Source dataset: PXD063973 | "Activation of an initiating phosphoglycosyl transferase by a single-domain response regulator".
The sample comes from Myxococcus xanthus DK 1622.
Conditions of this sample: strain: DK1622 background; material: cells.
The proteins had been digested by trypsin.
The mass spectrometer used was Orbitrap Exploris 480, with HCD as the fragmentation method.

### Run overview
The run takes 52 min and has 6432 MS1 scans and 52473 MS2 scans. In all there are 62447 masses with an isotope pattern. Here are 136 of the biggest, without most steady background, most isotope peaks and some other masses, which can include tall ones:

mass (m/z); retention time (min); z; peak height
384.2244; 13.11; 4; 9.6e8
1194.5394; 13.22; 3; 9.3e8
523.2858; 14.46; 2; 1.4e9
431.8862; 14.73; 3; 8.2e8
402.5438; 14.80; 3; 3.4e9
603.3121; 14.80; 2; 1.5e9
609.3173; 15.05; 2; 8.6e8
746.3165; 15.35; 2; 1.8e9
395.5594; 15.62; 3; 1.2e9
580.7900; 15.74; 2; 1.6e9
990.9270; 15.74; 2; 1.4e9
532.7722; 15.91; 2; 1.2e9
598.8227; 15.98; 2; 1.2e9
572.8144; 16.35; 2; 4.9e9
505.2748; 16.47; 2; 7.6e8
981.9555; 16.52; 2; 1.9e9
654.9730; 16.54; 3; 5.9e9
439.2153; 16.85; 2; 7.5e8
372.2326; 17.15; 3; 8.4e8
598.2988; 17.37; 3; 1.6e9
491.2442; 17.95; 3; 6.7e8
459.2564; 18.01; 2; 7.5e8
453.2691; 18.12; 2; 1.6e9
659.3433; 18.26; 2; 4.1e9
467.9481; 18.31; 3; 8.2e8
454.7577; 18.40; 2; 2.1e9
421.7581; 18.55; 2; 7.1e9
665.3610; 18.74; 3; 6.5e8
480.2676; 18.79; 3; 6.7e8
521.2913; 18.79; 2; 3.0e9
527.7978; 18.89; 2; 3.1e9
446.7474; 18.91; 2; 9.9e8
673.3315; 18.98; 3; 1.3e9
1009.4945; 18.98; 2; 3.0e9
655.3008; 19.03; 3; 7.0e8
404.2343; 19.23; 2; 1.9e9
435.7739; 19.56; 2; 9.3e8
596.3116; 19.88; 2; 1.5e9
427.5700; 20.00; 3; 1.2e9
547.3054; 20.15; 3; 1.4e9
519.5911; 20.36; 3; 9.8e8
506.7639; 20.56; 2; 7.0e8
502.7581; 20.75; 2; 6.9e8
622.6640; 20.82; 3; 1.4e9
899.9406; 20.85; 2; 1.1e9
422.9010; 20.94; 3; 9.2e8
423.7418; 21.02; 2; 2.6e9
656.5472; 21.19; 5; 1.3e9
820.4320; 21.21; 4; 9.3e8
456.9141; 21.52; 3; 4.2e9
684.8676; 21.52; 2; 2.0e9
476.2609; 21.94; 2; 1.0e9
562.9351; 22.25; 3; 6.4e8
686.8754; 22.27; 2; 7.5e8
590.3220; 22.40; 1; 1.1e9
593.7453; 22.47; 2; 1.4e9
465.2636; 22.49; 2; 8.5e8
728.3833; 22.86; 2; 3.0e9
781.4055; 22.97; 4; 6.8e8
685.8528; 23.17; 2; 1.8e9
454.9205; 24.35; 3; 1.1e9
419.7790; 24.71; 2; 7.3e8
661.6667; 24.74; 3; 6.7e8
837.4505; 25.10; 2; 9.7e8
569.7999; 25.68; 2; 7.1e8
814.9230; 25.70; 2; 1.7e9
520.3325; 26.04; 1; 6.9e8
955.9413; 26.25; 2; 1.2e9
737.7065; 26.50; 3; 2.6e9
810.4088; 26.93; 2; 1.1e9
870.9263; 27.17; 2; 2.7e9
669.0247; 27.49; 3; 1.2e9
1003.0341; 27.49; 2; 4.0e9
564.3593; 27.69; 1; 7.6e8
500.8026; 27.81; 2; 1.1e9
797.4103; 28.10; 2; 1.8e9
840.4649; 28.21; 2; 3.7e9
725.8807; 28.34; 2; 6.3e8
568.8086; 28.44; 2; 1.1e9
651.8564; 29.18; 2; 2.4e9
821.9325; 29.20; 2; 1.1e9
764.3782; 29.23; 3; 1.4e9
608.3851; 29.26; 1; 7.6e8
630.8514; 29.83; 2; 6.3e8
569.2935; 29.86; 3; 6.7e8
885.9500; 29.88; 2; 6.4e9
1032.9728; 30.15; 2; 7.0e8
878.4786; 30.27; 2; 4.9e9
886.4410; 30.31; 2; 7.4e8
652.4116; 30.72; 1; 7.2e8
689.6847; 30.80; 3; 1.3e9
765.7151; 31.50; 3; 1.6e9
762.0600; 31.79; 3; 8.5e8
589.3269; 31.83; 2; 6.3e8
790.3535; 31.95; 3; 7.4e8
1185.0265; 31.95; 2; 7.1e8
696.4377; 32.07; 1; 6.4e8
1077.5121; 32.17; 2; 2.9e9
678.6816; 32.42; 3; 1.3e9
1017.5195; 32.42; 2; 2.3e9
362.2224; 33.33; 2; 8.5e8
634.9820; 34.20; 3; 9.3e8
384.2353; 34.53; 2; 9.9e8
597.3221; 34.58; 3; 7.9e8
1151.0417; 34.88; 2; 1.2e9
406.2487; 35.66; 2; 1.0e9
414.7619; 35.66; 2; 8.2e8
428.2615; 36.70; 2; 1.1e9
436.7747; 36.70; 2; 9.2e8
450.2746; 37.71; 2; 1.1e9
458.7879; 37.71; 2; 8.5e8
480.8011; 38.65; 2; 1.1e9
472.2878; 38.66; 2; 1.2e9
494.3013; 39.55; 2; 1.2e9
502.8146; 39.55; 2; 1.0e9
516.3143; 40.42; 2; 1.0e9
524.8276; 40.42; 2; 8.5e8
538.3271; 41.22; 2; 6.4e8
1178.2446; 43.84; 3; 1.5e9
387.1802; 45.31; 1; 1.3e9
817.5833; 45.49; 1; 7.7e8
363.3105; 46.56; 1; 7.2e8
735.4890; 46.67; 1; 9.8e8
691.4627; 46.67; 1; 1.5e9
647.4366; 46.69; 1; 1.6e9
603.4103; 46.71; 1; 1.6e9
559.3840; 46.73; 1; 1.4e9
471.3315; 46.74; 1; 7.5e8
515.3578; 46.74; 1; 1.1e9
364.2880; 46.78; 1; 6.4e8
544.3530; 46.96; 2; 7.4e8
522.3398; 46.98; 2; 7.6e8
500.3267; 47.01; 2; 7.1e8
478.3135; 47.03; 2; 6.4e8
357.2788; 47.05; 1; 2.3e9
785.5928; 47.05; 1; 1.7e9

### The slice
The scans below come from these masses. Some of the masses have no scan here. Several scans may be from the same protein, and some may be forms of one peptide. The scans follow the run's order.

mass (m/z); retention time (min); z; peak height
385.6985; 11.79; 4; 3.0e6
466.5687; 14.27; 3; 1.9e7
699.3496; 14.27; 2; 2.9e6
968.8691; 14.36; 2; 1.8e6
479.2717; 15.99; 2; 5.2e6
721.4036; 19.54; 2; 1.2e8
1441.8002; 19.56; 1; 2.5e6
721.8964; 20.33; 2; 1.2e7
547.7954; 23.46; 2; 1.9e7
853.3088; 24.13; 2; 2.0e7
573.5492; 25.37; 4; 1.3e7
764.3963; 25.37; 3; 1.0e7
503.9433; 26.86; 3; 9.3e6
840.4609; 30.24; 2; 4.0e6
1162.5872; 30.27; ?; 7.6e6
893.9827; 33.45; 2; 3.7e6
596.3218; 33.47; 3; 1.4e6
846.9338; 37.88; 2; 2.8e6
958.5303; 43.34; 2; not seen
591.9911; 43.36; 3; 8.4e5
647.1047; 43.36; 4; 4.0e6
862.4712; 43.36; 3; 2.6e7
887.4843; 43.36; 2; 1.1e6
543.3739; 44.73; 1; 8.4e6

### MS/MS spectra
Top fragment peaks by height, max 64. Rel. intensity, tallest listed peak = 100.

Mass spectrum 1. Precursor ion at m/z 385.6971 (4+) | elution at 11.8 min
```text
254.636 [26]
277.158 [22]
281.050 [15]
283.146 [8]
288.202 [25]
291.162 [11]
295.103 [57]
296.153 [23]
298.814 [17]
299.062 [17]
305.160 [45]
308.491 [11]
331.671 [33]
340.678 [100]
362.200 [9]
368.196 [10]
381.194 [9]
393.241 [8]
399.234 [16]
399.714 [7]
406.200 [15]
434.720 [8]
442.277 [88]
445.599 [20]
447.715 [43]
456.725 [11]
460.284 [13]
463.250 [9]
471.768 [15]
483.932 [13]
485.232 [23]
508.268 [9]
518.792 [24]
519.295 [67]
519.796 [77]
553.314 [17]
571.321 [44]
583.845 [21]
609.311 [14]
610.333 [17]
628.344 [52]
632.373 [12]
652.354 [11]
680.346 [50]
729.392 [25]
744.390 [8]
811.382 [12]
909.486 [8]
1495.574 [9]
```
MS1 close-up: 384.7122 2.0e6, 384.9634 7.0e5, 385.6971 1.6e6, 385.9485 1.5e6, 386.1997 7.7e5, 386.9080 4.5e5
Leading candidate: no confident match

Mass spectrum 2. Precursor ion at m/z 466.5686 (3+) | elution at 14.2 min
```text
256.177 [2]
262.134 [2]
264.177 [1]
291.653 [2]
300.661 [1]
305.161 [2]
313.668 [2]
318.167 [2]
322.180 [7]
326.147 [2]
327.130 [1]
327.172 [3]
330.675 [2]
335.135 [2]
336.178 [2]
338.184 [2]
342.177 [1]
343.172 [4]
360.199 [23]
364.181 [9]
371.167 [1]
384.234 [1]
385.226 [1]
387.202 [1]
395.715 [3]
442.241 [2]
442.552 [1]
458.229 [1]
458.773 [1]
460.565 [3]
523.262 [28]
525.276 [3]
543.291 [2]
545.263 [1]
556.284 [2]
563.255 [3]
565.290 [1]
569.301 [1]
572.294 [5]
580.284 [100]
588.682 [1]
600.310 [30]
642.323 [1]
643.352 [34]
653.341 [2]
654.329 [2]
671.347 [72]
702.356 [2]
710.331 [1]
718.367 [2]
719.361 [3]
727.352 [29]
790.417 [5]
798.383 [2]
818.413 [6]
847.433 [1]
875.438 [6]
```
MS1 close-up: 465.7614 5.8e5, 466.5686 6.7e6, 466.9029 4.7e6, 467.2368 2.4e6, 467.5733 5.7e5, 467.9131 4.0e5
Leading candidate: VREGTGAFGYNAR [confident]
From: Chaperonin GroEL 1 (groEL1, Q1D3Y5)
Annotated peaks:
ion	m/z
b2	256.18
y4++	262.13
b6-H2O++	291.65
b6++	300.66
b7-H2O++	327.17
internal GYN	335.14
b7++	336.18
y3-NH3	343.17
y3	360.20
y6++	364.18
b4	442.24
precursor-H2O+++	460.57
y4	523.26
b5-H2O	525.28
b5	543.29
y5-NH3	563.26
y5	580.28
b6	600.31
a7	643.35
b7-H2O	653.34
b7	671.35
y6-NH3	710.33
y6	727.35
a8	790.42
y7	798.38
b8	818.41
b9	875.44

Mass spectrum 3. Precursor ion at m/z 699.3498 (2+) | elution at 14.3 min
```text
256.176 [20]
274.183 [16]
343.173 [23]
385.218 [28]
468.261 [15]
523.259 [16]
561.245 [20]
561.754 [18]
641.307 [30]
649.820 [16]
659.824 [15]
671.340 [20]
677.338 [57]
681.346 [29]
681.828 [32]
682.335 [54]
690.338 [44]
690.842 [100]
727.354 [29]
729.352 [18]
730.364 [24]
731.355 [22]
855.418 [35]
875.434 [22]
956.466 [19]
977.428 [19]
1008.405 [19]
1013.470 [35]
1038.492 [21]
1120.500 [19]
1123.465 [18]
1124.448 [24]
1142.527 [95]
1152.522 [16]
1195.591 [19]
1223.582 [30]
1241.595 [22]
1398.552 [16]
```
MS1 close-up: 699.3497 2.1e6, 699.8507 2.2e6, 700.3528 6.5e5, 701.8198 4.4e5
The same neutral mass as scan 2, at another charge and at about the same time. Shared peaks include scan 2's b2, b7, b9, y4 and y6.
Leading candidate: VREGTGAFGYNAR [confident]
From: Chaperonin GroEL 1 (groEL1, Q1D3Y5)
Annotated peaks:
ion	m/z
b2	256.18
y3-NH3	343.17
b3	385.22
y4	523.26
y12-NH3++	641.31
y12++	649.82
b7	671.34
precursor-H2O++	690.34
precursor-NH3++	690.84
y6	727.35
y8	855.42
b9	875.43
y9	956.47
y10	1013.47
b10	1038.49
y11	1142.53
b11	1152.52
b12	1223.58

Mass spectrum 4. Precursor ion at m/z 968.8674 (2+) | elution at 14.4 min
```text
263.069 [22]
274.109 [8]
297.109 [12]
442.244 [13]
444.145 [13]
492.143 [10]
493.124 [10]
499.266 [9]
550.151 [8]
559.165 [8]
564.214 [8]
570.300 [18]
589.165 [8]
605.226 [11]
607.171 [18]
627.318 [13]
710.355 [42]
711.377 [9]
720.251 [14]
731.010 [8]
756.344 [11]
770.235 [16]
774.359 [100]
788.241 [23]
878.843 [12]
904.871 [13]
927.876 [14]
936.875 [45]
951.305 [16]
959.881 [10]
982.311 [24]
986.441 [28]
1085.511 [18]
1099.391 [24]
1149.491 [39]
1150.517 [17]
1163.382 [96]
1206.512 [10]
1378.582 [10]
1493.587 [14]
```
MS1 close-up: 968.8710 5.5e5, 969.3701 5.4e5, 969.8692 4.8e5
Leading candidate: AKGGGAGAGM[Oxidation]PDYGGDDM[Oxidation]DY [confident]
From: Chaperonin GroEL 1 (groEL1, Q1D3Y5)
Annotated peaks:
ion	m/z
internal DM[Oxidation]	263.07
y2	297.11
b6	442.24
y3	444.15
internal DDM[Oxidation]D	493.12
b7	499.27
y4	559.17
b8	570.30
b9	627.32
b10-CH4SO	710.36
b10-H2O	756.34
y7-H2O	770.24
b10	774.36
y7	788.24
precursor-CH4SO++	936.88
y8	951.31
precursor-H2O++	959.88
b12	986.44
y10-CH4SO	1099.39
b13	1149.49
y10	1163.38
b14	1206.51
b16	1378.58
b17	1493.59

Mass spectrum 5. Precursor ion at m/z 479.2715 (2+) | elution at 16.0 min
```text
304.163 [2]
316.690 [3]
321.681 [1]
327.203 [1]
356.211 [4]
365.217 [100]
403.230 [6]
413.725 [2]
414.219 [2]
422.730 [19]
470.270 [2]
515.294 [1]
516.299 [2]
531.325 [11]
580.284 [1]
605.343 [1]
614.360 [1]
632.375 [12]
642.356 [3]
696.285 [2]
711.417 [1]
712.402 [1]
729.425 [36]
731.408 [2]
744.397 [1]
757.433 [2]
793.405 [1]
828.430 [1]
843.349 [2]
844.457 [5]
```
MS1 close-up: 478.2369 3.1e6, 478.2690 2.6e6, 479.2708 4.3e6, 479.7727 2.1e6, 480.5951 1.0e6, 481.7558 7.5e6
Leading candidate: IDPTKVER [confident]
From: Chaperonin GroEL 1 (groEL1, Q1D3Y5)
Annotated peaks:
ion	m/z
y2	304.16
y5++	316.69
internal PTK	327.20
y6-H2O++	356.21
y6++	365.22
y3	403.23
y7-H2O++	413.73
y7-NH3++	414.22
y7++	422.73
precursor-H2O++	470.27
y4	531.33
y5-H2O	614.36
y5	632.38
y6-H2O	711.42
y6-NH3	712.40
y6	729.43
y7	844.46

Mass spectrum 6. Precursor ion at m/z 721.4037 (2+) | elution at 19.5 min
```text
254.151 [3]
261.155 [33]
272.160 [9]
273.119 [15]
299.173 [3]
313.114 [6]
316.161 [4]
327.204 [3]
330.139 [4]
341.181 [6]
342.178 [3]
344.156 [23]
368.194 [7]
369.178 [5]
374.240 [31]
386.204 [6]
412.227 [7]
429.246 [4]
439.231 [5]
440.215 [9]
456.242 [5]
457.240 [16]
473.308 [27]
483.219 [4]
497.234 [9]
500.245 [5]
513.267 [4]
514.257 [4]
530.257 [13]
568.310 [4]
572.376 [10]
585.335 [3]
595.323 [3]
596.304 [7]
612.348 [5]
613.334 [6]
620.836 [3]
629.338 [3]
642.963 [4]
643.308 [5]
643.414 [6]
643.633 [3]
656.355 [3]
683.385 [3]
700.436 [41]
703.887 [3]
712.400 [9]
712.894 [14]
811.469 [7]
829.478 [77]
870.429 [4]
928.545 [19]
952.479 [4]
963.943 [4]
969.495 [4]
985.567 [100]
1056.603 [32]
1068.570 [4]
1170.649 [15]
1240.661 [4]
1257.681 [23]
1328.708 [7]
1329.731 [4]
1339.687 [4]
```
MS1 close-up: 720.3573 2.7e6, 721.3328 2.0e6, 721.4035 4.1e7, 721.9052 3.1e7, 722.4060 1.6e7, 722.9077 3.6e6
Leading candidate: IASNAGVEGAVVINK [confident]
From: Chaperonin GroEL 1 (groEL1, Q1D3Y5)
Annotated peaks:
ion	m/z
b3-H2O	254.15
y2	261.16
b3	272.16
internal ASN	273.12
internal VIN	327.20
internal SNAG	330.14
internal NAGV	342.18
internal ASNA	344.16
b4-H2O	368.19
b4-NH3	369.18
y3	374.24
b4	386.20
a5	429.25
b5-H2O	439.23
b5-NH3	440.22
b5	457.24
y4	473.31
b6-NH3	497.23
b6	514.26
y5	572.38
a7	585.34
b7-H2O	595.32
b7-NH3	596.30
b7	613.33
y13-NH3++	620.84
y13++	629.34
y6	643.41
y14-NH3++	656.36
y7	700.44
precursor-H2O++	712.40
precursor-NH3++	712.89
y8-H2O	811.47
y8	829.48
b10	870.43
y9	928.55
b11-NH3	952.48
b11	969.50
y10	985.57
y11	1056.60
b12	1068.57
y12	1170.65
y13-NH3	1240.66
y13	1257.68
y14	1328.71

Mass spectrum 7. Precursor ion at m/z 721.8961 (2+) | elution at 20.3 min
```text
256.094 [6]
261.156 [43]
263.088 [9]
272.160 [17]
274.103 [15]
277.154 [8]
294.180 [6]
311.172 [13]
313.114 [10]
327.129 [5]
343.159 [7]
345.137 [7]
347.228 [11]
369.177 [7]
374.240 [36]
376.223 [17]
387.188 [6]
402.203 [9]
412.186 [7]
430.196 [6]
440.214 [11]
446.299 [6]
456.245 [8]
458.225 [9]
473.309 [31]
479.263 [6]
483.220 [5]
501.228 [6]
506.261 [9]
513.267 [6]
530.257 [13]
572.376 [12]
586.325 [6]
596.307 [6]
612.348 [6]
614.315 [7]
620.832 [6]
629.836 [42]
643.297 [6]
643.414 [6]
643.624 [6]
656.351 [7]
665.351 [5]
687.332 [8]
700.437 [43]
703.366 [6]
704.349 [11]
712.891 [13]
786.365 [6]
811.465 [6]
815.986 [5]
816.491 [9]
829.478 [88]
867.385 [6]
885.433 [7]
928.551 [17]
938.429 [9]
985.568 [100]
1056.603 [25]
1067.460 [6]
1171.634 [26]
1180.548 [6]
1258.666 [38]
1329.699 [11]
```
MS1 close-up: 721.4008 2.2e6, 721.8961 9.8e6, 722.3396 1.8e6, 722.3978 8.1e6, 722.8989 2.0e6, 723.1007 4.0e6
Against scan 6, the neutral mass is about 0.98 Da heavier. The peaks in common include scan 6's y4, y5, y6, y7, y8, y9, y10 and y11. Shifted by that mass: that scan's b4 to 387.19, b5 to 458.23, b7 to 614.32, y12 to 1171.63, y13 to 1258.67.
Leading candidate: IASN[Deamidated]AGVEGAVVINK [confident]
From: Chaperonin GroEL 1 (groEL1, Q1D3Y5)
Annotated peaks:
ion	m/z
internal ASN[Deamidated]-H2O	256.09
y2	261.16
b3	272.16
internal ASN[Deamidated]	274.10
internal N[Deamidated]AGV	343.16
b4-H2O	369.18
y3	374.24
b4	387.19
b5-H2O	440.21
b5	458.23
y4	473.31
y5	572.38
y12++	586.33
b7-H2O	596.31
b7	614.32
y13-H2O++	620.83
y13++	629.84
y6	643.41
y14-H2O++	656.35
y14++	665.35
y7	700.44
precursor-H2O++	712.89
y8-H2O	811.47
y8	829.48
y9	928.55
y10	985.57
y11	1056.60
y12	1171.63
y13	1258.67
y14	1329.70

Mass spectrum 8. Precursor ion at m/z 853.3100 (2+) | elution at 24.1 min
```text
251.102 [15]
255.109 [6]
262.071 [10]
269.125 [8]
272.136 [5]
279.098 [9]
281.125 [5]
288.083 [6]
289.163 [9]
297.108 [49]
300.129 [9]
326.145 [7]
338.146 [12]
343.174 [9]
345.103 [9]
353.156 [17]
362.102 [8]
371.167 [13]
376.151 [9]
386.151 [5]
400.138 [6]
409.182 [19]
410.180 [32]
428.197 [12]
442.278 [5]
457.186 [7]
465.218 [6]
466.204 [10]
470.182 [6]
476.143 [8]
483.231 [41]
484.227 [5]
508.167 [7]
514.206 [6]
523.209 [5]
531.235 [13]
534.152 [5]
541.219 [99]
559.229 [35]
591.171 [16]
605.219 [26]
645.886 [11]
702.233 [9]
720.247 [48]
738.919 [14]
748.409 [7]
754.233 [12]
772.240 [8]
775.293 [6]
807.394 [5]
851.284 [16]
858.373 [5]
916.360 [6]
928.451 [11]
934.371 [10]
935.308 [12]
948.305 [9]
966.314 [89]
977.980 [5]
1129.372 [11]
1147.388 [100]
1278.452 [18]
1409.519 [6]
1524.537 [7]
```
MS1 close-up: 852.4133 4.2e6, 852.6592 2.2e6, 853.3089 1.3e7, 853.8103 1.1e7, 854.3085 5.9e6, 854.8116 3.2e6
Leading candidate: GGGAGAGMPDYGGDDMDY [confident]
From: Chaperonin GroEL 1 (groEL1, Q1D3Y5)
Annotated peaks:
ion	m/z
a5	272.14
y2-H2O	279.10
internal GDD	288.08
y2	297.11
b5	300.13
a6	343.17
internal GGDD	345.10
b6-H2O	353.16
internal DDM	362.10
b6	371.17
internal PDY	376.15
b7-H2O	410.18
a8	531.24
b8-H2O	541.22
b8	559.23
internal PDYGGD	605.22
y7-H2O	754.23
y7	772.24
b11-H2O	916.36
b11	934.37
y8	935.31
y10-H2O	1129.37
y10	1147.39
b16	1409.52
b17	1524.54

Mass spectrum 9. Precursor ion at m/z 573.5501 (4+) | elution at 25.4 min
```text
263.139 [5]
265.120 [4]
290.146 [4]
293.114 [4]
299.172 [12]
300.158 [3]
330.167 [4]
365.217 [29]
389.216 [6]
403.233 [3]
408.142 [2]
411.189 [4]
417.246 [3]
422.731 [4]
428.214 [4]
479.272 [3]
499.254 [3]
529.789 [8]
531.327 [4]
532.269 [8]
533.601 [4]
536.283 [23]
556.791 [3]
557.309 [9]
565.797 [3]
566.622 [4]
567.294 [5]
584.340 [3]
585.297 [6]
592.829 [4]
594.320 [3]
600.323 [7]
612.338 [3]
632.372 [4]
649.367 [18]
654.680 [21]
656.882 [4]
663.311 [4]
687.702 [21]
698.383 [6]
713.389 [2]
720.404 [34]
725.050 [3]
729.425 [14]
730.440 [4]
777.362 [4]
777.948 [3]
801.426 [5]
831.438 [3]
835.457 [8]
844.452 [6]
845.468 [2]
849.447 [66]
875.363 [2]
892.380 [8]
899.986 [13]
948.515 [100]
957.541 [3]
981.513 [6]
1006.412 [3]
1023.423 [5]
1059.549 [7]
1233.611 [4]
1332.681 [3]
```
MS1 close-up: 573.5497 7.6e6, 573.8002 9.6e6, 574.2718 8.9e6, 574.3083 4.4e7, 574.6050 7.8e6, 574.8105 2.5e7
Compared with scan 5, the neutral mass is about 1333.64 Da heavier. The peaks in common include that scan's y3, y4, y5, y6, y6++, y7 and y7++.
Leading candidate: TEVYEDLEKAGVIDPTKVER [confident]
From: Chaperonin GroEL 1 (groEL1, Q1D3Y5)
Annotated peaks:
ion	m/z
b3	330.17
y6++	365.22
y3	403.23
internal YED	408.14
y7++	422.73
y8++	479.27
y4	531.33
y10++	557.31
y11++	592.83
y16+++	600.32
y5	632.37
y17+++	654.68
y12++	656.88
y18+++	687.70
y6	729.43
y14++	777.95
y15++	835.46
y7	844.45
y16++	899.99
y8	957.54
y17++	981.51
Likely co-fragmented peptide: AQVEALFVDR [z=2] - y2 290.15, b3 299.17, y3 389.22, b4 428.21, b5 499.25, y4 536.28, b6 612.34, y5 649.37, y6 720.40, y7 849.45, y8 948.52

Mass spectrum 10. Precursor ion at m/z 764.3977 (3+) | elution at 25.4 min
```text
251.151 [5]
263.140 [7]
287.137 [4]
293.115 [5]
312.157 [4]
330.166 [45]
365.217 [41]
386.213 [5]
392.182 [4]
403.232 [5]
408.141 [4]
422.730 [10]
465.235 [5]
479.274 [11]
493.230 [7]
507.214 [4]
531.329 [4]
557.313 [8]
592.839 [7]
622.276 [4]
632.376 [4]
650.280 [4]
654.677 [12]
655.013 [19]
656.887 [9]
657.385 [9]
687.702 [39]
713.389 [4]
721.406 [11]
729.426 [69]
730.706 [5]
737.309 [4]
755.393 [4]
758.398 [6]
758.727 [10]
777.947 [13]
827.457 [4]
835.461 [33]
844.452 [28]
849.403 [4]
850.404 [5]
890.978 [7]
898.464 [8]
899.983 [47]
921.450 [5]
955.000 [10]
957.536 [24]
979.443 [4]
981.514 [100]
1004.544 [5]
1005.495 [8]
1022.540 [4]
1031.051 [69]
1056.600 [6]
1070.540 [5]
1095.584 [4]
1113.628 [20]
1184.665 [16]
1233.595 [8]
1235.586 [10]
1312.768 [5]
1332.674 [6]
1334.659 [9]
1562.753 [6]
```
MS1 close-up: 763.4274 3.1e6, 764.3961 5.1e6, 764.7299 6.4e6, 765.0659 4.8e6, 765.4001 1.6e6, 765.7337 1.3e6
Same neutral mass as scan 9, at another charge and at about the same time. The peaks in common include that scan's y11++, y12++, y14++, y15++, y16++, y17++, y17+++ and y18+++.
Leading candidate: TEVYEDLEKAGVIDPTKVER [confident]
From: Chaperonin GroEL 1 (groEL1, Q1D3Y5)
Annotated peaks:
ion	m/z
internal VY	263.14
y2-NH3	287.14
internal YE	293.12
b3-H2O	312.16
b3	330.17
y6++	365.22
internal EVY	392.18
y3	403.23
internal YED	408.14
y7++	422.73
a4	465.24
y8++	479.27
b4	493.23
internal VYED	507.21
y4	531.33
y10++	557.31
y11++	592.84
b5	622.28
y5	632.38
y17+++	654.68
y17+++ M+1	655.01
y12++	656.89
y12++ M+1	657.39
y18+++	687.70
y13++	721.41
y6	729.43
b6	737.31
precursor-H2O+++	758.40
precursor-NH3+++	758.73
y14++	777.95
y15++	835.46
y7	844.45
y16-H2O++	890.98
y16++	899.98
y8	957.54
b8	979.44
y17++	981.51
y18-NH3++	1022.54
y18++	1031.05
y9	1056.60
y19++	1095.58
y10	1113.63
y11	1184.67
b11	1235.59
y12	1312.77
b12	1334.66
b14	1562.75

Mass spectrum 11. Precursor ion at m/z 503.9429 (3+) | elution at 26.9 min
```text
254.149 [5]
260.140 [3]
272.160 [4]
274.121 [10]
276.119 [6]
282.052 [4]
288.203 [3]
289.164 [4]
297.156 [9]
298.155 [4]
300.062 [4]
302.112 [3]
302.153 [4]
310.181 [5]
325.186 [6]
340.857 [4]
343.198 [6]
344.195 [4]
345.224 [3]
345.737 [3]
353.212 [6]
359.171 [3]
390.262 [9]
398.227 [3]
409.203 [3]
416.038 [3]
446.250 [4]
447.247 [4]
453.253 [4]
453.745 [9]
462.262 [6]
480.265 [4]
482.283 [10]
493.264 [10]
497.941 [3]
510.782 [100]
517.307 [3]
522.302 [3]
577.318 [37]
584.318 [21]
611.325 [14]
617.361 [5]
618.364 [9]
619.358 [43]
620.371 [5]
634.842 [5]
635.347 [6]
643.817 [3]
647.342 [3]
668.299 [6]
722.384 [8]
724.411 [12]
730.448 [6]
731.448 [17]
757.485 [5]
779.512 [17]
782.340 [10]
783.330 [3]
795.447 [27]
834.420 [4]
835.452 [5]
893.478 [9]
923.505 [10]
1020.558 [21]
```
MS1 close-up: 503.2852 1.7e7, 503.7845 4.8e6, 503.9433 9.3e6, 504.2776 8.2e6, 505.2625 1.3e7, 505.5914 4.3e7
Leading candidate: AGLTFPQAIEHVAR [confident]
From: Type II secretion system protein F domain protein (MXAN_4651, Q1D3F6)
Annotated peaks:
ion	m/z
internal GLT-H2O	254.15
internal GLT	272.16
internal PQA	297.16
b4-H2O	325.19
b4	343.20
y3	345.22
y7++	398.23
y8-H2O++	453.25
y8-NH3++	453.75
y13+++	480.27
y4	482.28
precursor-H2O+++	497.94
y9++	510.78
y10++	584.32
y5	611.33
y11++	634.84
y11++ M+1	635.35
y6	724.41
y7	795.45
y8	923.51
y9	1020.56

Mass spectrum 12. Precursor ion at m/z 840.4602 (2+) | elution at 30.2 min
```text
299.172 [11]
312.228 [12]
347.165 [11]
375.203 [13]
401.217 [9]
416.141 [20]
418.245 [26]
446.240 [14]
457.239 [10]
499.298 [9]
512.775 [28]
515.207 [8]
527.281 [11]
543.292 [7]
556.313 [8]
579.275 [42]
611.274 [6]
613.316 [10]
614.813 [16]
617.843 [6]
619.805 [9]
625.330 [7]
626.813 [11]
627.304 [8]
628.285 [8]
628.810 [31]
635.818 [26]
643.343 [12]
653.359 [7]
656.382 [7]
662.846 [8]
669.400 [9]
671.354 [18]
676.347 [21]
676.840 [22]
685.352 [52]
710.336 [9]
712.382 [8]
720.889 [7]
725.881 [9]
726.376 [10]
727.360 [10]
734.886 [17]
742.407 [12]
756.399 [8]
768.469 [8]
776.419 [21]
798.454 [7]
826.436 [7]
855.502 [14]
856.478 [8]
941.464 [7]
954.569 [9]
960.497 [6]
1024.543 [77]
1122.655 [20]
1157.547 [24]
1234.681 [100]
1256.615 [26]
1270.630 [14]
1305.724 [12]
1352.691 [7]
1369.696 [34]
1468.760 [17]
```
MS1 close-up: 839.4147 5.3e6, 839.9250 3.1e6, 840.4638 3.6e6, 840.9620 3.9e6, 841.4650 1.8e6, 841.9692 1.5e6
Leading candidate: AGVFAPIPEEVAPQVR [confident]
From: ATP-dependent helicase, DEAD/DEAH box family (MXAN_3833, Q1D5Q8)
Annotated peaks:
ion	m/z
b4	375.20
a5	418.25
b5	446.24
y4	499.30
y9++	512.78
b6	543.29
y11++	617.84
y12++	653.36
b7	656.38
y6	669.40
y7	798.45
y9	1024.54
y11	1234.68
y12	1305.72

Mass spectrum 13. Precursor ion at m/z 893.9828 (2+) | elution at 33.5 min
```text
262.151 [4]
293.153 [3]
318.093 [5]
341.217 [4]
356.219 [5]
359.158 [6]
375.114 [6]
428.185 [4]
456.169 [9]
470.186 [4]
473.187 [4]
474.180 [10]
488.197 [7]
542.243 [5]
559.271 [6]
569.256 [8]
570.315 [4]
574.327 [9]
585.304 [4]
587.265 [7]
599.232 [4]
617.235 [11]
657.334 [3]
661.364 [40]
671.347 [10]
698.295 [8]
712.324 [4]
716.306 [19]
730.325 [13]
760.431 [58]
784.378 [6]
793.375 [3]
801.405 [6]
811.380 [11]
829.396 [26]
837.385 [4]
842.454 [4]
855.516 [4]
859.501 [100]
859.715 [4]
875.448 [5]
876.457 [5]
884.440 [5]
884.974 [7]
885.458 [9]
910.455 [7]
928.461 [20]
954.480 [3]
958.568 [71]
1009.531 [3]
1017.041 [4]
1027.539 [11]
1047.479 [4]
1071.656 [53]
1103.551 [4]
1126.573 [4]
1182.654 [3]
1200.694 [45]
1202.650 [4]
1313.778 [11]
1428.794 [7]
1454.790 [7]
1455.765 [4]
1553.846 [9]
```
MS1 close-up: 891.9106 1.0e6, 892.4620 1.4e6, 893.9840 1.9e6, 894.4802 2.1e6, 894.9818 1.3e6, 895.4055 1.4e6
Leading candidate: VGSDDLELVVVSTNIAR [confident]
From: Type II secretion system protein F domain protein (MXAN_4651, Q1D3F6)
Annotated peaks:
ion	m/z
internal SDD	318.09
internal LEL	356.22
b4	359.16
internal GSDD	375.11
b5-H2O	456.17
internal DDLE	473.19
b5	474.18
a6	559.27
b6-H2O	569.26
y5	574.33
b6	587.27
y6	661.36
b7-H2O	698.30
b7	716.31
y7	760.43
b8-H2O	811.38
b8	829.40
y8	859.50
precursor-H2O++	884.97
precursor-NH3++	885.46
b9-H2O	910.46
b9	928.46
y9	958.57
b10-H2O	1009.53
b10	1027.54
y10	1071.66
y11	1200.69
y12	1313.78
y13	1428.79

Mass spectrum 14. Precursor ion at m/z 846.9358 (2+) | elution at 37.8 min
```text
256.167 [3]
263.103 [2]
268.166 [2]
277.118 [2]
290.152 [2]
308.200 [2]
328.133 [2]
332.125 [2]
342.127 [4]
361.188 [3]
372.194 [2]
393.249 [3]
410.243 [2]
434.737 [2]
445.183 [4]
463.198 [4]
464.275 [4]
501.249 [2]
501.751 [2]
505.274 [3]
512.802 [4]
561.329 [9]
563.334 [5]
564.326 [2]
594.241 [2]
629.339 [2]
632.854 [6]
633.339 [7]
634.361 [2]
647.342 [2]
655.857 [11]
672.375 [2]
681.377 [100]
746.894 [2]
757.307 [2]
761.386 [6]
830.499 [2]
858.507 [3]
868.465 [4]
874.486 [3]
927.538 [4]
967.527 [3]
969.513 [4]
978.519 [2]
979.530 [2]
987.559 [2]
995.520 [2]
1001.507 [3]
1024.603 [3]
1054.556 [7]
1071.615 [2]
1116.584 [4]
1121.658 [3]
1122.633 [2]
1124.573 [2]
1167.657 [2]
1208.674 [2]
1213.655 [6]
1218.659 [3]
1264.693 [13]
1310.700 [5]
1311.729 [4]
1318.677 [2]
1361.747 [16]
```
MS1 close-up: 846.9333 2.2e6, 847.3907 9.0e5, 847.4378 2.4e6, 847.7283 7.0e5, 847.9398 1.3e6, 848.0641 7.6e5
Leading candidate: EAMPPLSQEFGLFVK [confident]
From: Type II secretion system protein F domain protein (MXAN_4651, Q1D3F6)
Annotated peaks:
ion	m/z
internal EF	277.12
b3	332.13
y3	393.25
y11++	632.85
y12-H2O++	672.38
y12++	681.38
y13++	746.89
y8	967.53
y9	1054.56
y10	1167.66
y11	1264.69
y12	1361.75

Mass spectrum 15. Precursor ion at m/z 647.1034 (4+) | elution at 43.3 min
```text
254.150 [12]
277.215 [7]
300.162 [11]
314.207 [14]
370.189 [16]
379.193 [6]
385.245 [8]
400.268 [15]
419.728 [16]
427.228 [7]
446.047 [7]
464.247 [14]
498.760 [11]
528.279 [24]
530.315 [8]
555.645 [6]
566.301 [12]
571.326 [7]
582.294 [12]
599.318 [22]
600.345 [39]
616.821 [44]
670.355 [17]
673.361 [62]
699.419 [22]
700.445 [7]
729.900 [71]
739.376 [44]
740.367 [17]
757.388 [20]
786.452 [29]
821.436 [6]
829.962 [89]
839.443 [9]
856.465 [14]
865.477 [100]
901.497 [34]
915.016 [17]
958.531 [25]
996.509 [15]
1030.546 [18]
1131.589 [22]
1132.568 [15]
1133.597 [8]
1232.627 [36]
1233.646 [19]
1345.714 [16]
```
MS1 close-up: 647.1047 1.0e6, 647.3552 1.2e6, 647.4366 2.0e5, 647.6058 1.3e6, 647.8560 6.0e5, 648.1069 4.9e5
Leading candidate: TALQNAASVASLLLTTEAMVAERPK [confident]
From: Chaperonin GroEL 1 (groEL1, Q1D3Y5)
Annotated peaks:
ion	m/z
internal SLL	314.21
internal ASLL	385.25
y3	400.27
internal ALQN	427.23
b5	528.28
y10++	566.30
a6	571.33
b6-NH3	582.29
b6	599.32
y5	600.35
y11++	616.82
b7	670.36
y12++	673.36
y6	699.42
y13++	729.90
b8-H2O	739.38
b8-NH3	740.37
b8	757.39
y14++	786.45
y15++	829.96
b9-NH3	839.44
b9	856.47
y16++	865.48
y8	901.50
y17++	915.02
y18++	958.53
b11-H2O	996.51
y9	1030.55
y10	1131.59
y11	1232.63
y12	1345.71

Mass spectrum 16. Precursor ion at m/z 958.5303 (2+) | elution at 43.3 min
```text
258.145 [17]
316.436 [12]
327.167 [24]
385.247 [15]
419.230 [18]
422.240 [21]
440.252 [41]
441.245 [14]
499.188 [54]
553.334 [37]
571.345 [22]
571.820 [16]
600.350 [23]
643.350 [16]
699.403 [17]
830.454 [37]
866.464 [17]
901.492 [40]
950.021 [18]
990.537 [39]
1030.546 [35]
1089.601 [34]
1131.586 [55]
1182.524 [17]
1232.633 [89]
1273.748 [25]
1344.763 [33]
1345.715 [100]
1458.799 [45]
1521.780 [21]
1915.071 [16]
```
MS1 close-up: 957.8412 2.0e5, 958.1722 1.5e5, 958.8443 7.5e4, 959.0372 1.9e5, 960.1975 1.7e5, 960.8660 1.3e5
Compared with scan 15, this peptide measures about 669.34 Da lighter. Recurring here: scan 15's y5, y8, y9, y10, y11 and y12.
Leading candidate: SVASLLLTTEAMVAERPK [confident]
From: Chaperonin GroEL 1 (groEL1, Q1D3Y5)
Annotated peaks:
ion	m/z
b3	258.15
b4-H2O	327.17
internal ASLL	385.25
b5-H2O	440.25
b6-H2O	553.33
b6	571.35
y5	600.35
y7	830.45
y8	901.49
precursor-NH3++	950.02
y9	1030.55
y10	1131.59
y11	1232.63
y12	1345.72
y13	1458.80

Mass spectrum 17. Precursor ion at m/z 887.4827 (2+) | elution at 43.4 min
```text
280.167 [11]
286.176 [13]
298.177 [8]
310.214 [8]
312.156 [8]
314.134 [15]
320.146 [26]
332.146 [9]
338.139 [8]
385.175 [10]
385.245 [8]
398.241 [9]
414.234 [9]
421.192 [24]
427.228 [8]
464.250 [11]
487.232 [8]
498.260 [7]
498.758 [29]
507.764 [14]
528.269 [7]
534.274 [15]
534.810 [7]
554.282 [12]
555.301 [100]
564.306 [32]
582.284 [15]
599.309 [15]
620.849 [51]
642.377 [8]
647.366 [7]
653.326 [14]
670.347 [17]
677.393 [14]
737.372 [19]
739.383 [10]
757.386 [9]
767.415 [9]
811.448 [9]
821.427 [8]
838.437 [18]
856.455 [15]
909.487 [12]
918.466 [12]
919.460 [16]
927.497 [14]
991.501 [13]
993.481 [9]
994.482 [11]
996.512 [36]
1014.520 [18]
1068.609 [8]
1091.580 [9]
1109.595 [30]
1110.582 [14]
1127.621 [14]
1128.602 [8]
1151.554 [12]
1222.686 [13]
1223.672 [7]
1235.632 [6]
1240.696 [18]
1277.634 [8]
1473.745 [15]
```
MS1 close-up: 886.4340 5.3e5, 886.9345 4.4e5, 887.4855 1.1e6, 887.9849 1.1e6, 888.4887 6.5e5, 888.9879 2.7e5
Relative to scan 15, this peptide measures about 811.43 Da lighter. The two peak together, so the shorter may have broken off the longer in the ion source. The peaks in common include that scan's b5, b6, b7, b8 and b9. Shifted by that mass: that scan's y10 to 320.15 (y3 here), y11 to 421.19 (y4 here), y12 to 534.27 (y5 here).
Leading candidate: TALQNAASVASLLLTTEA [confident]
From: Chaperonin GroEL 1 (groEL1, Q1D3Y5)
Annotated peaks:
ion	m/z
b3	286.18
internal TTE-H2O	314.13
y3	320.15
internal TTE	332.15
internal ASLL	385.25
b4	414.23
y4	421.19
internal ALQN	427.23
b5	528.27
y5	534.27
b6-NH3	582.28
b6	599.31
y6	647.37
b7-NH3	653.33
b7	670.35
b8-H2O	739.38
b8	757.39
b9-H2O	838.44
b9	856.46
b10-H2O	909.49
b10	927.50
b11-H2O	996.51
b11	1014.52
b12-H2O	1109.60
b12-NH3	1110.58
b12	1127.62
b13-H2O	1222.69
b13-NH3	1223.67
b13	1240.70

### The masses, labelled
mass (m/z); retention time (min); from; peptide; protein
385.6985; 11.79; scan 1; unknown; -
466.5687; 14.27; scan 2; VREGTGAFGYNAR; groEL1
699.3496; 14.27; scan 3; VREGTGAFGYNAR; groEL1
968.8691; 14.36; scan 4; AKGGGAGAGM[Oxidation]PDYGGDDM[Oxidation]DY; groEL1
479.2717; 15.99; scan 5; IDPTKVER; groEL1
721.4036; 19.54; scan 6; IASNAGVEGAVVINK; groEL1
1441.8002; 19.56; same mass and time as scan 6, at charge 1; IASNAGVEGAVVINK; groEL1
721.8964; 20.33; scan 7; IASN[Deamidated]AGVEGAVVINK; groEL1
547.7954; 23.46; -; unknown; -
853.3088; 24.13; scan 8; GGGAGAGMPDYGGDDMDY; groEL1
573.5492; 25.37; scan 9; TEVYEDLEKAGVIDPTKVER; groEL1
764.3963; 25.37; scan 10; TEVYEDLEKAGVIDPTKVER; groEL1
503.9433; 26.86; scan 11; AGLTFPQAIEHVAR; Type II secretion system protein F domain protein (Q1D3F6)
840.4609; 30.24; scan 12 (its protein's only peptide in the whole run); AGVFAPIPEEVAPQVR; ATP-dependent helicase, DEAD/DEAH box family (Q1D5Q8) (rests on one peptide)
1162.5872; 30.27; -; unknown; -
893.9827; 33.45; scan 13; VGSDDLELVVVSTNIAR; Type II secretion system protein F domain protein (Q1D3F6)
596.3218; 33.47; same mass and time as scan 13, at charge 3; VGSDDLELVVVSTNIAR; Type II secretion system protein F domain protein (Q1D3F6)
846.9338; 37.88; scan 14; EAMPPLSQEFGLFVK; Type II secretion system protein F domain protein (Q1D3F6)
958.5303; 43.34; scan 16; SVASLLLTTEAMVAERPK; groEL1
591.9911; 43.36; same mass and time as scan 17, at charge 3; TALQNAASVASLLLTTEA; groEL1
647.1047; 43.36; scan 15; TALQNAASVASLLLTTEAMVAERPK; groEL1
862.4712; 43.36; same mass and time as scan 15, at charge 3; TALQNAASVASLLLTTEAMVAERPK; groEL1
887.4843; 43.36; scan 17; TALQNAASVASLLLTTEA; groEL1
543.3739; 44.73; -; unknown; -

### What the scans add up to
- Scans 2, 3, 4, 5, 6, 7, 8, 9, 10, 15, 16 and 17: 9 peptides of Chaperonin GroEL 1 (groEL1, Q1D3Y5). These scans cover residues 453-525 and 528-547 of its 547 residues.
- Scans 11, 13 and 14: 3 peptides of Type II secretion system protein F domain protein (MXAN_4651, Q1D3F6). These scans cover residues 123-151 and 170-186 of its 281 residues.